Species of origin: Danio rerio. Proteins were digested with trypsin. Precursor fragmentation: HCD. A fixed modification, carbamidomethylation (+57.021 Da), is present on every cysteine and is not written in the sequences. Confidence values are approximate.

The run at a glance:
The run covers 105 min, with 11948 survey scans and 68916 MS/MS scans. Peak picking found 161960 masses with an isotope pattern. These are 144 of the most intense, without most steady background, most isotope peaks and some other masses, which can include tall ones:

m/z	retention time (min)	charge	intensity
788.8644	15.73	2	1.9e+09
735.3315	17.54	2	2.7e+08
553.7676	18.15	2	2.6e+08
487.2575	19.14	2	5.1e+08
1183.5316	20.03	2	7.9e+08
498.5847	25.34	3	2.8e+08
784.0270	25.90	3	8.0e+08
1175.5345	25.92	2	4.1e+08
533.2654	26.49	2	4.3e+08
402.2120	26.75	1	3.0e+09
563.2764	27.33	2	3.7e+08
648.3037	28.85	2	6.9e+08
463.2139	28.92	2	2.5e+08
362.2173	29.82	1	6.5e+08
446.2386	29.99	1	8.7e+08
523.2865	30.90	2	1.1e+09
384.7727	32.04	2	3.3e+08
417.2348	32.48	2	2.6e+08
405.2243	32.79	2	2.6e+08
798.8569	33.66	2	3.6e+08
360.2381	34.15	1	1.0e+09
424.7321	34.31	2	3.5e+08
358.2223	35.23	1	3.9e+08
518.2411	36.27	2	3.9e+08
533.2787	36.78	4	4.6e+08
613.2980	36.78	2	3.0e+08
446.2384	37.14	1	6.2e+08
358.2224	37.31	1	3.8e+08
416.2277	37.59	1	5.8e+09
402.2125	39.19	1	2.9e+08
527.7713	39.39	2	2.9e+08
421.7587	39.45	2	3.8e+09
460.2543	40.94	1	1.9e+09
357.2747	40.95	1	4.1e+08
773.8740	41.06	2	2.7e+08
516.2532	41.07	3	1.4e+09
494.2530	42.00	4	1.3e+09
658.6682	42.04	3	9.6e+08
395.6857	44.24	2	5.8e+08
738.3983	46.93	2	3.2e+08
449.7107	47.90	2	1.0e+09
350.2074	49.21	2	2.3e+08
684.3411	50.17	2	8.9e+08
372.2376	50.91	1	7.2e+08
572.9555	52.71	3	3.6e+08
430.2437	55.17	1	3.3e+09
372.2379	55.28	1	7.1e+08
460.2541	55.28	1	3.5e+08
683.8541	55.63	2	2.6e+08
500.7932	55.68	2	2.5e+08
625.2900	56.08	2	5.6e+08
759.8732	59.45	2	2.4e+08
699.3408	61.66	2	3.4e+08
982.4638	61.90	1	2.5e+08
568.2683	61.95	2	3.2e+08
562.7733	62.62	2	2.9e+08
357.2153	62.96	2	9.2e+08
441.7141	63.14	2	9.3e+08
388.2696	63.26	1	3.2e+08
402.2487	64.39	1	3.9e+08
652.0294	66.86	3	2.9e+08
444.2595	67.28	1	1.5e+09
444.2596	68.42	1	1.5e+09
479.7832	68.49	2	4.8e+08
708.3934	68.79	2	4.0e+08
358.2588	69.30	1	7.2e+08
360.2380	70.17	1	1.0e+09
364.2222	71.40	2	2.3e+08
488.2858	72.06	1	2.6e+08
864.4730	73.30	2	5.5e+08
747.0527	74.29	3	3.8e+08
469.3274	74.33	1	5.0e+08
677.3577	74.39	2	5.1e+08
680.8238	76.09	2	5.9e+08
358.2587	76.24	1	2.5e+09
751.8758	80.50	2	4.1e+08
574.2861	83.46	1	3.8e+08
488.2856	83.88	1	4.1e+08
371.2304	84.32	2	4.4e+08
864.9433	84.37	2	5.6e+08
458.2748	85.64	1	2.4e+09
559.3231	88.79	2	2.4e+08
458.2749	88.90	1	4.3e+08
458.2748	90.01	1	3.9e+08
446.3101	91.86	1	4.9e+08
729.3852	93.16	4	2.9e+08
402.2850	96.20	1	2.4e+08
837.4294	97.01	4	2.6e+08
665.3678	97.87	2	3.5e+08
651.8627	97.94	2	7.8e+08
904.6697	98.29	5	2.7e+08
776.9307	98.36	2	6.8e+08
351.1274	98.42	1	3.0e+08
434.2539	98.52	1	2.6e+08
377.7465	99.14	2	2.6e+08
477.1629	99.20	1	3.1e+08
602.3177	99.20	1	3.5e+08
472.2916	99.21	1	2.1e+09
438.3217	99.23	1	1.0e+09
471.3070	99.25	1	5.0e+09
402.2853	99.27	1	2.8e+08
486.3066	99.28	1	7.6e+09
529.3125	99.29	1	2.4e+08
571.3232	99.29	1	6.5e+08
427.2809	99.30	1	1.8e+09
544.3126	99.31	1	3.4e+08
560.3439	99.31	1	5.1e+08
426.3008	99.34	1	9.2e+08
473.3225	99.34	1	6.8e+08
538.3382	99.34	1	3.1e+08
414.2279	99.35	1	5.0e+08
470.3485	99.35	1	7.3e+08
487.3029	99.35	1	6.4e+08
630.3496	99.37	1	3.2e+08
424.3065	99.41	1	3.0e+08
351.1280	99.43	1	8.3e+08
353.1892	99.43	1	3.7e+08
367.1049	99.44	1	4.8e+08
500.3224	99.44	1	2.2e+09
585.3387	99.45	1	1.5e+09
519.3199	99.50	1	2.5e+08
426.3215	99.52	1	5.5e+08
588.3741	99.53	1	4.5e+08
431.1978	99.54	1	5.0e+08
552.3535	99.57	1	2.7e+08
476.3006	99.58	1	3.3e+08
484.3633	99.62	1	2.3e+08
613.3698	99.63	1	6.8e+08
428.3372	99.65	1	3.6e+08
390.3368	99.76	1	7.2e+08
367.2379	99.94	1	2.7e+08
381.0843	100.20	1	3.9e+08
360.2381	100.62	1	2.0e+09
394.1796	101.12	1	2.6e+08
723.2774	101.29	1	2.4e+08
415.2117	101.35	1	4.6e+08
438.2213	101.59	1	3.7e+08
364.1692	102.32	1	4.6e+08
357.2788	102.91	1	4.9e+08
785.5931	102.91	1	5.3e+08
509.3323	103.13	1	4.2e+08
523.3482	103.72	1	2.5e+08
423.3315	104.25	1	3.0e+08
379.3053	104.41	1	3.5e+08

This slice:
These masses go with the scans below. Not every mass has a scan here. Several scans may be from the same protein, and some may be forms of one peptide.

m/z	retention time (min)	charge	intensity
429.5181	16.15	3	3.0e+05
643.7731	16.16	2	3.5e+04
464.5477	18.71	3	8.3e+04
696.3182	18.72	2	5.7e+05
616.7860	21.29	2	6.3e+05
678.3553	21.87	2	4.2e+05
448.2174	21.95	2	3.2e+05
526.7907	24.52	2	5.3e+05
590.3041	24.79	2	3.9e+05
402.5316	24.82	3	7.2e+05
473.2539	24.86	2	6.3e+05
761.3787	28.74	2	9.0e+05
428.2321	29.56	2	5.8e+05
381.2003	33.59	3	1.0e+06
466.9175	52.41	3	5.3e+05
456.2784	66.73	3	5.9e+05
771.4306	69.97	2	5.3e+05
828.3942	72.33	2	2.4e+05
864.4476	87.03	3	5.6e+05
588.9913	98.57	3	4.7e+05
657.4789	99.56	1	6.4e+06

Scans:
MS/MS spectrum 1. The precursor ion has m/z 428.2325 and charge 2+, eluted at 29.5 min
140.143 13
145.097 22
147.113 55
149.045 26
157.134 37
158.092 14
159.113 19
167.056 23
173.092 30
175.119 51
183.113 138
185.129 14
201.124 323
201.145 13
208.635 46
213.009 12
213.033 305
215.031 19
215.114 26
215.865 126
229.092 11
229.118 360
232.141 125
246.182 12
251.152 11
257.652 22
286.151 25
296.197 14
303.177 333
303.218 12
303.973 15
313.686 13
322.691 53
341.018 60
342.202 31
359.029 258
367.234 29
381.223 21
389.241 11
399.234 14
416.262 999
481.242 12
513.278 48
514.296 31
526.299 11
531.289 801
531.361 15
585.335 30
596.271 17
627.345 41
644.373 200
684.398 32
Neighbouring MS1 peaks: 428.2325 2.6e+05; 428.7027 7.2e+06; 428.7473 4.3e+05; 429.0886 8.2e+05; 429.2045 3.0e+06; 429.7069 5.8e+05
Call: DLTHELK (confident)
Protein: Protein bassoon isoform X1 (bsna, A0AC58GCG4)
Fragment matches: 229.118 (b2+) | 201.124 (a2+) | 147.113 (y1+) | 627.345 (y5+) | 596.271 (b5+) | 389.241 (y3+) | 526.299 (y4+)

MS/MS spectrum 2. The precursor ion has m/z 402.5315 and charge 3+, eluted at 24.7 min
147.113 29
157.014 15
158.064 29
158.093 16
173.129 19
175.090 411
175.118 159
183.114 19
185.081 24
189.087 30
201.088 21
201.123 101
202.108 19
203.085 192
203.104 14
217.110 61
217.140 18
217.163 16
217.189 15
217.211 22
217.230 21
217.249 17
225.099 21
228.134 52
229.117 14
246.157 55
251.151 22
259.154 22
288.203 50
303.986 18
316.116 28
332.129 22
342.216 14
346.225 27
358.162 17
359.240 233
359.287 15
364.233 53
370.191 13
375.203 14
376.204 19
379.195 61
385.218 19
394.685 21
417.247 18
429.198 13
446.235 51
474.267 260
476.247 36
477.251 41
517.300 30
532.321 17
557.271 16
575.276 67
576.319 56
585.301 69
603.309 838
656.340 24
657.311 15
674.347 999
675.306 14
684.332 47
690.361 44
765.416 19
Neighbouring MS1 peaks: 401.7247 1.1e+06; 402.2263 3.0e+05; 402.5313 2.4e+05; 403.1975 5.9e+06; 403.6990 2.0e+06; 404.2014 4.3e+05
Call: SESHFTPSSVK (fairly confident)
Protein: Protein bassoon isoform X1 (bsna, A0AC58GCG4)
Fragment matches: 189.087 (a2+) | 517.300 (y5+) | 147.113 (y1+) | 259.154 (y5++) | 765.416 (y7+)

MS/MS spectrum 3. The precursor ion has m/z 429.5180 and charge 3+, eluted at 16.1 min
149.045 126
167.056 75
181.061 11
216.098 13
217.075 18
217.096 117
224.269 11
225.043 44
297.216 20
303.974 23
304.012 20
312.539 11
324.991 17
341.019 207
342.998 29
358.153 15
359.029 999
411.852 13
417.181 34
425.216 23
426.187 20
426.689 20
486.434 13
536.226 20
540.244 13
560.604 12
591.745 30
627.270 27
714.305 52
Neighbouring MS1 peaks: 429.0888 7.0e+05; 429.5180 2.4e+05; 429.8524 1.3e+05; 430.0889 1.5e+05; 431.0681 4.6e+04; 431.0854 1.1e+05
Call: SQGYHSSDYSR (fairly confident)
Protein: Protein bassoon isoform X1 (bsna, A0AC58GCG4)
Fragment matches: 714.305 (y6+) | 417.181 (y7-H2O++) | 591.745 (y10-NH3++) | 627.270 (y5+) | 425.216 (y3+) | 536.226 (y9++) | 426.689 (y7++ 13C) | 426.187 (y7++) | 216.098 (b2+) | 540.244 (y4+)

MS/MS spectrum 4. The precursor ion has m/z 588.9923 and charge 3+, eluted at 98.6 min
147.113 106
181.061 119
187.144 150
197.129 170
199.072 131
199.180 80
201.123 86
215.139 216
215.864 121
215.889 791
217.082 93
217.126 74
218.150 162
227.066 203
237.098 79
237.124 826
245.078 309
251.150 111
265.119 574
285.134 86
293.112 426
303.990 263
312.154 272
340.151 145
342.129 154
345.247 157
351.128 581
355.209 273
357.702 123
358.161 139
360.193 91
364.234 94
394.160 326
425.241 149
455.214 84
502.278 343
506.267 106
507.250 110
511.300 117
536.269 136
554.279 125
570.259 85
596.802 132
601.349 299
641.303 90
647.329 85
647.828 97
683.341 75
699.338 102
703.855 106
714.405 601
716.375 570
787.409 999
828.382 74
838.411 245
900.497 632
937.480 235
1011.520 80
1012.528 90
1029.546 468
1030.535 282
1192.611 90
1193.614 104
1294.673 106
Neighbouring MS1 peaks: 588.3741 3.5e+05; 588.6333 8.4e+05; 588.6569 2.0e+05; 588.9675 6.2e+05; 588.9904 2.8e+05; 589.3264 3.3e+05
Call: LHLFPDDVLPEDILK as its M+1 isotope (leaning)
Protein: Large ribosomal subunit protein uL13m (mrpl13, Q504D1), if the peptide is right
Fragment matches: 714.405 (y6+) | 838.411 (b7+) | 937.480 (b8+) | 187.144 (y3++) | 357.702 (y6++) | 511.300 (b4+) | 251.150 (b2+) | 147.113 (y1+) | 364.234 (b3+)

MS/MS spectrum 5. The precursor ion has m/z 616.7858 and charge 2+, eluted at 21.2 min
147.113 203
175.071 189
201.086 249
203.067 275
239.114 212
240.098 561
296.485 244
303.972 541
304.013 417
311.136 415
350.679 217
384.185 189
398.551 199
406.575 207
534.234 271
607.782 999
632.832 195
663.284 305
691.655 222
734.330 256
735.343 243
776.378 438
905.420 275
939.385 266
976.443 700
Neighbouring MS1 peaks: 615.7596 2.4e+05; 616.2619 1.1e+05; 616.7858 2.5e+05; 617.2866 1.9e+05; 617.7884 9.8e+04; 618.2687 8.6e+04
Call: QQAELEEEEK (confident)
Protein: Protein bassoon isoform X1 (bsna, A0AC58GCG4)
Fragment matches: 607.782 (p-H2O++) | 976.443 (y8+) | 240.098 (b2-NH3+) | 776.378 (y6+) | 311.136 (b3-NH3+) | 663.284 (y5+) | 905.420 (y7+) | 534.234 (y4+) | 201.086 (int. AE) | 239.114 (b2-H2O+) | 147.113 (y1+)

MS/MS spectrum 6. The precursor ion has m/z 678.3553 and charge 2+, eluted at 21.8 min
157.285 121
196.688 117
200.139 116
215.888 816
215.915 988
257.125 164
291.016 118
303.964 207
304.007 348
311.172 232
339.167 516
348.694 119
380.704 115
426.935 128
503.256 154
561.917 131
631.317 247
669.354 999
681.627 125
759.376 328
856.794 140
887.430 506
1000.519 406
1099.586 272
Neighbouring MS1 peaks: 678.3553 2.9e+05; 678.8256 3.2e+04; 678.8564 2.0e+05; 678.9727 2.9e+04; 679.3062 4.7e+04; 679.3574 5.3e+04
Call: QQVLQQQQAER (confident)
Protein: Protein bassoon isoform X1 (bsna, A0AC58GCG4)
Fragment matches: 669.354 (p-H2O++) | 339.167 (b3-NH3+) | 887.430 (y7+) | 1000.519 (y8+) | 759.376 (y6+) | 1099.586 (y9+) | 631.317 (y5+) | 257.125 (b2+) | 503.256 (y4+)

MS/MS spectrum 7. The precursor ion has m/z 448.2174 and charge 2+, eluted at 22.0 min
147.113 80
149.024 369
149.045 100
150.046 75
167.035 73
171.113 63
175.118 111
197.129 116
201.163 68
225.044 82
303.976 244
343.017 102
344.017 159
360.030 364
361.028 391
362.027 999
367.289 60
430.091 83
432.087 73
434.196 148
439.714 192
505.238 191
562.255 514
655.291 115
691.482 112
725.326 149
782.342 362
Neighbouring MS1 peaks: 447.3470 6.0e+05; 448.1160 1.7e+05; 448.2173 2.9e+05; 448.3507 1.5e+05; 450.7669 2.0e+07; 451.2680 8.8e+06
Call: LGYGAGSDR (confident)
Protein: Protein bassoon isoform X1 (bsna, A0AC58GCG4)
Fragment matches: 562.255 (y6+) | 782.342 (y8+) | 505.238 (y5+) | 725.326 (y7+) | 434.196 (y4+) | 175.118 (y1+) | 171.113 (b2+)

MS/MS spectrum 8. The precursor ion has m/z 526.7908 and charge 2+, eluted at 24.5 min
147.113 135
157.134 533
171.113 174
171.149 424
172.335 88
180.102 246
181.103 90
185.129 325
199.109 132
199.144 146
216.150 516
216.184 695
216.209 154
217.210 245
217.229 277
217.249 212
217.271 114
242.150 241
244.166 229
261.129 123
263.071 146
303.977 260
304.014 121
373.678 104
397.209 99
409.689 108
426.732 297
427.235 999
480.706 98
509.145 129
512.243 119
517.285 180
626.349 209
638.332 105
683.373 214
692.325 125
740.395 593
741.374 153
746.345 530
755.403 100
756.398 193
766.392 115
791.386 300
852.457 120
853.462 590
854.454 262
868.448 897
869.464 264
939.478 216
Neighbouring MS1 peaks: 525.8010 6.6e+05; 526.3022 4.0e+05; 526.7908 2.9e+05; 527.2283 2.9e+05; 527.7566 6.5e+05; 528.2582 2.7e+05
Call: LAGAGGPPTSPK (confident)
Protein: Protein bassoon isoform X1 (bsna, A0AC58GCG4)
Fragment matches: 427.235 (b6+) | 868.448 (y10+) | 740.395 (y8+) | 157.134 (a2+) | 185.129 (b2+) | 242.150 (b3+) | 244.166 (y2+) | 683.373 (y7+) | 626.349 (y6+) | 147.113 (y1+)

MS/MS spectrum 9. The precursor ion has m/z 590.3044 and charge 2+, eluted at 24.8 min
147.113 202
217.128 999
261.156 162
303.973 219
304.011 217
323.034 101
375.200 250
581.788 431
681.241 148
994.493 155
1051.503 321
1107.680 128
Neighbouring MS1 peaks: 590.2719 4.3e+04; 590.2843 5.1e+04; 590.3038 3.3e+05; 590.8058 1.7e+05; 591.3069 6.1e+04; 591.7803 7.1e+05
Call: KGDEYVINGGK (confident)
Protein: Zgc:85777 (zgc:85777, Q6NWF0)
Fragment matches: 581.788 (p-NH3++) | 1051.503 (y10+) | 375.200 (y4+) | 147.113 (y1+) | 261.156 (y3+) | 994.493 (y9+)

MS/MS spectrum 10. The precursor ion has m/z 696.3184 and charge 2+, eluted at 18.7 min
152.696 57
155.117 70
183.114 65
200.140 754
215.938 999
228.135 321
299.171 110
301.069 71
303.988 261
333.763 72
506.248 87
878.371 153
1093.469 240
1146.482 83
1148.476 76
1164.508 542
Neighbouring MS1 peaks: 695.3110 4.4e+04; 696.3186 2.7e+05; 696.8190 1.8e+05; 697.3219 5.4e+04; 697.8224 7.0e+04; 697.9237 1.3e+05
Call: NIASQENETEEK (fairly confident)
Protein: Protein bassoon isoform X1 (bsna, A0AC58GCG4)
Fragment matches: 200.140 (a2+) | 1164.508 (y10+) | 228.135 (b2+) | 1093.469 (y9+) | 878.371 (y7+) | 299.171 (b3+) | 506.248 (y4+)

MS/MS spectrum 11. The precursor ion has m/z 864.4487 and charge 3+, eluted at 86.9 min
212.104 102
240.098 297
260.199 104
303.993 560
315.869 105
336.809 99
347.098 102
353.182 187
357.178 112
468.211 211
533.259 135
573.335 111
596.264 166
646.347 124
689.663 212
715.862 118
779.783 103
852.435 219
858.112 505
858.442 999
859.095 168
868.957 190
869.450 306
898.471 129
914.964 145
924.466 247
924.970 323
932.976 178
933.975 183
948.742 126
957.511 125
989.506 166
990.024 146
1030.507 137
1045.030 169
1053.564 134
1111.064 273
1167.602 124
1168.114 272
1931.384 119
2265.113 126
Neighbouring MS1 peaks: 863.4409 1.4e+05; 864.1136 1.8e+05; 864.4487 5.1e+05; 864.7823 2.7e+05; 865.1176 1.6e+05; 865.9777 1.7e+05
Call: QQLDQIQSLQHQLQQQLEEQK as its M+1 isotope (fairly confident)
Protein: Protein bassoon isoform X1 (bsna, A0AC58GCG4)
Fragment matches: 858.442 (p-NH3+++) | 858.112 (p-H2O+++) | 924.970 (y15-NH3++ 13C) | 240.098 (b2-NH3+) | 1111.064 (y18++) | 1168.114 (y19++ 13C) | 924.466 (y15-NH3++) | 468.211 (b4-NH3+) | 868.957 (y14++) | 353.182 (b3-NH3+) | 932.976 (y15++) | 1045.030 (y17-NH3++) | 596.264 (b5-NH3+) | 989.506 (y16++) | 1030.507 (y8+) | 533.259 (y4+) | 1053.564 (y17++) | 1167.602 (y19++) | 646.347 (y5+) | 715.862 (b12-NH3++) | 357.178 (int. QLD)

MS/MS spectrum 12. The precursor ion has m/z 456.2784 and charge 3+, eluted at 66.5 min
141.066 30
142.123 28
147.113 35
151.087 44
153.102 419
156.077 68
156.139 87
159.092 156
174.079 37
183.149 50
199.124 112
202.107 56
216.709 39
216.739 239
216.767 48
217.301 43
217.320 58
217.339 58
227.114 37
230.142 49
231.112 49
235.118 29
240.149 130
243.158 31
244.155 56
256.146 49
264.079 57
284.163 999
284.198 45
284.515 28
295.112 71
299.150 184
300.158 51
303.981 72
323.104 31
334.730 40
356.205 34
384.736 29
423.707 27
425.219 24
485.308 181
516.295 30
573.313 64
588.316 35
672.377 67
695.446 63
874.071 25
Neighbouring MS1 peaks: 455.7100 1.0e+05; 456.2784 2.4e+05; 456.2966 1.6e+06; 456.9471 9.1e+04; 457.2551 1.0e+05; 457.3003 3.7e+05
Call: IPHPGAVPLPGLAK (tentative)
Protein: Protein bassoon isoform X1 (bsna, A0AC58GCG4), if the peptide is right
Fragment matches: 485.308 (y5+) | 672.377 (b7+) | 573.313 (b6+) | 695.446 (y7+) | 183.149 (a2+) | 147.113 (y1+) | 243.158 (y5++)

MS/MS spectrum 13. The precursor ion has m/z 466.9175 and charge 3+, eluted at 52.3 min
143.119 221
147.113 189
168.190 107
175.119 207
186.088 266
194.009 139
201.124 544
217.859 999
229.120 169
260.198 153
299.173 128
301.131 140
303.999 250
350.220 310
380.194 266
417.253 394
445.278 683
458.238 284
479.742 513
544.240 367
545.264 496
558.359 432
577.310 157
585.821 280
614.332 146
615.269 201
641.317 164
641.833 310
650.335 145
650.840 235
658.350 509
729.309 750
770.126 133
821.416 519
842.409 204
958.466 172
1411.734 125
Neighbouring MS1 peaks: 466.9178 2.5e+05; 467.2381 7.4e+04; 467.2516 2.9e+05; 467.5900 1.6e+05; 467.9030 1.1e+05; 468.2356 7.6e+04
Call: VEIVHYISGPER (confident)
Protein: Protein bassoon isoform X1 (bsna, A0AC58GCG4)
Fragment matches: 201.124 (a2+) | 821.416 (y7+) | 479.742 (y8++) | 658.350 (y6+) | 545.264 (y5+) | 350.220 (int. IVH) | 641.833 (y11-NH3++) | 458.238 (y4+) | 585.821 (y10++) | 175.119 (y1+) | 958.466 (y8+) | 229.120 (b2+) | 641.317 (y6-NH3+) | 577.310 (y10-NH3++) | 650.335 (y11++)

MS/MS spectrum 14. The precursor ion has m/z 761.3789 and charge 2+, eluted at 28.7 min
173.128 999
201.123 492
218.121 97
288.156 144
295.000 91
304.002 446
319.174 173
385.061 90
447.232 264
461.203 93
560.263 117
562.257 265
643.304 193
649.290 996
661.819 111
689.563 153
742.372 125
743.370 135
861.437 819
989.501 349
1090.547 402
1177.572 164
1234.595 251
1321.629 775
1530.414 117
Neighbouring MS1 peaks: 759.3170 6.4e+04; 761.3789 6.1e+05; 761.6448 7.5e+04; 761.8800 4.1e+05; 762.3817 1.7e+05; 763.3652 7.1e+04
Call: TVSGSTQVISDQSGR (confident)
Protein: Protein bassoon isoform X1 (bsna, A0AC58GCG4)
Fragment matches: 173.128 (a2+) | 649.290 (y6+) | 861.437 (y8+) | 1321.629 (y13+) | 201.123 (b2+) | 1090.547 (y10+) | 989.501 (y9+) | 562.257 (y5+) | 447.232 (y4+) | 1234.595 (y12+) | 643.304 (b7-H2O+) | 319.174 (y3+) | 1177.572 (y11+) | 288.156 (b3+) | 743.370 (b8-NH3+) | 742.372 (b8-H2O+)

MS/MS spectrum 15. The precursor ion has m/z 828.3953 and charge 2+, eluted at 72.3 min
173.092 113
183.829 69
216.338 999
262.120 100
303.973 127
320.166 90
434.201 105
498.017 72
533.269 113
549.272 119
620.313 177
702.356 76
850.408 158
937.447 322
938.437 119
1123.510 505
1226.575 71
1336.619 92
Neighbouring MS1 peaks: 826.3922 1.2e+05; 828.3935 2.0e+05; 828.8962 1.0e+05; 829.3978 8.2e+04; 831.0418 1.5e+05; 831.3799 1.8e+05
Call: TAFNVWSTEAPNYR (confident)
Protein: Protein bassoon isoform X1 (bsna, A0AC58GCG4)
Fragment matches: 1123.510 (y9+) | 937.447 (y8+) | 620.313 (y5+) | 850.408 (y7+) | 549.272 (y4+) | 533.269 (b5+) | 173.092 (b2+) | 434.201 (b4+) | 262.120 (int. FN) | 1336.619 (y11+)

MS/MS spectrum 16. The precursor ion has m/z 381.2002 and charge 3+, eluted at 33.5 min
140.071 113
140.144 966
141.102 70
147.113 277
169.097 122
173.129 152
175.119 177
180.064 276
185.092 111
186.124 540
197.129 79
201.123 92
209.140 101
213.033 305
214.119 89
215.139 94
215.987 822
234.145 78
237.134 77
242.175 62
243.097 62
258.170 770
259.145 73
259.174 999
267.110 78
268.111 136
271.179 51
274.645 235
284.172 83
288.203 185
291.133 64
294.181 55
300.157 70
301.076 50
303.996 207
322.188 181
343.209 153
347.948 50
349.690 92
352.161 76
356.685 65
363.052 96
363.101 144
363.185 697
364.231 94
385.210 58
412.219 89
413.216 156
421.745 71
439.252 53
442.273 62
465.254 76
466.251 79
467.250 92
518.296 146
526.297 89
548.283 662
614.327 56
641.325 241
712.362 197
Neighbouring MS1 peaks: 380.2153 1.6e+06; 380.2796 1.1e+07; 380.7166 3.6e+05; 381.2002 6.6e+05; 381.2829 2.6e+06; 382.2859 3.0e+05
Call: QTSLADLEHK (fairly confident)
Protein: Protein bassoon isoform X1 (bsna, A0AC58GCG4)
Fragment matches: 147.113 (y1+) | 641.325 (y5+) | 712.362 (y6+) | 413.216 (y3+) | 412.219 (b4-H2O+) | 526.297 (y4+) | 284.172 (y2+) | 356.685 (y6++)

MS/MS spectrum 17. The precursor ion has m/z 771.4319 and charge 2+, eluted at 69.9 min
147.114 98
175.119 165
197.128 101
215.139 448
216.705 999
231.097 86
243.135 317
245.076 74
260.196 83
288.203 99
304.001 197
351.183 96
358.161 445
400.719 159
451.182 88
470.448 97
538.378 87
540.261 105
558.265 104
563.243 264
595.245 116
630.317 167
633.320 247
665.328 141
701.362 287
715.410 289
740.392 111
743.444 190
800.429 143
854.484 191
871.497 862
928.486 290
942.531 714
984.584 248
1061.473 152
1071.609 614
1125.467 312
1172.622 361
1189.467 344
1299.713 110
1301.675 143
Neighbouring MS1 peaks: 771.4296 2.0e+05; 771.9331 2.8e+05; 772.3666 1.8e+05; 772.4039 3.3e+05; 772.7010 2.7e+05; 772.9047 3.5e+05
Call: LEDLSIQQNQLLK (confident)
Protein: Protein bassoon isoform X1 (bsna, A0AC58GCG4)
Fragment matches: 871.497 (y7+) | 1071.609 (y9+) | 215.139 (a2+) | 358.161 (b3+) | 243.135 (b2+) | 984.584 (y8+) | 854.484 (y7-NH3+) | 743.444 (y6+) | 1299.713 (y11+) | 540.261 (b5-H2O+) | 147.114 (y1+) | 260.196 (y2+)
Probably co-isolated: EIETEAGVNLAELR, charge 2, m/z 772.40; its peaks: 175.119 (y1+) | 288.203 (y2+) | 715.410 (y6+) | 942.531 (y9+) | 1172.622 (y11+) | 1301.675 (y12+)

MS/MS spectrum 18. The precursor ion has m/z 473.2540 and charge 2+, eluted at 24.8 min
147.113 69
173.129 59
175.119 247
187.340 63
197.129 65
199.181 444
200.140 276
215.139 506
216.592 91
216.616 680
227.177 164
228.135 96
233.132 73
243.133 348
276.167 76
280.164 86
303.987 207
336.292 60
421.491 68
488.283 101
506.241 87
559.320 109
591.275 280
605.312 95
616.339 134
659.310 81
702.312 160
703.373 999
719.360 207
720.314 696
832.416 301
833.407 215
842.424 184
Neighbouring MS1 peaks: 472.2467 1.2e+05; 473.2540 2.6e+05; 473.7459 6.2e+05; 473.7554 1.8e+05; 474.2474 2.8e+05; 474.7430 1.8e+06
Call: IESGPSSIR (fairly confident)
Protein: Protein bassoon isoform X1 (bsna, A0AC58GCG4)
Fragment matches: 703.373 (y7+) | 215.139 (a2+) | 243.133 (b2+) | 832.416 (y8+) | 175.119 (y1+) | 616.339 (y6+) | 559.320 (y5+) | 280.164 (y5++)

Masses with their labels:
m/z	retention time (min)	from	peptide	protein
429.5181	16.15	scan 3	SQGYHSSDYSR	bsna
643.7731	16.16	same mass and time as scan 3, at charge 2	SQGYHSSDYSR	bsna
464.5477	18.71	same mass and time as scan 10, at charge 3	NIASQENETEEK	bsna
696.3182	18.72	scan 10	NIASQENETEEK	bsna
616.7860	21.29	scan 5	QQAELEEEEK	bsna
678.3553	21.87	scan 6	QQVLQQQQAER	bsna
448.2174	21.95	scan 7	LGYGAGSDR	bsna
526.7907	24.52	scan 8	LAGAGGPPTSPK	bsna
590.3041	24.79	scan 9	KGDEYVINGGK	Zgc:85777 (Q6NWF0)
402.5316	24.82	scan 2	SESHFTPSSVK	bsna
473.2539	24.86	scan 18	IESGPSSIR	bsna
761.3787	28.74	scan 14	TVSGSTQVISDQSGR	bsna
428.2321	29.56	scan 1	DLTHELK	bsna
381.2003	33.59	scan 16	QTSLADLEHK	bsna
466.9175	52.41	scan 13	VEIVHYISGPER	bsna
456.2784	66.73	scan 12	IPHPGAVPLPGLAK (uncertain)	bsna, if the peptide is right
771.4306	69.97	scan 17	LEDLSIQQNQLLK	bsna
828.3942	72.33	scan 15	TAFNVWSTEAPNYR	bsna
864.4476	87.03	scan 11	QQLDQIQSLQHQLQQQLEEQK as its M+1 isotope	bsna
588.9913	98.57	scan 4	LHLFPDDVLPEDILK as its M+1 isotope (uncertain)	mrpl13, if the peptide is right
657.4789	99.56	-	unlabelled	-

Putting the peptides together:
- Scans 1, 2, 3, 5, 6, 7, 8, 10, 11, 13, 14, 15, 16, 17 and 18: 15 peptides of Protein bassoon isoform X1 (bsna, A0AC58GCG4). These scans cover residues 53-73, 582-595, 1529-1537, 1862-1874, 2454-2465, 2525-2535, 2551-2571, 2575-2589, 2726-2736, 2776-2787, 3025-3031, 3043-3052, 3281-3290 and 3870-3880 of its 4097 residues. Scan 12 may belong here too.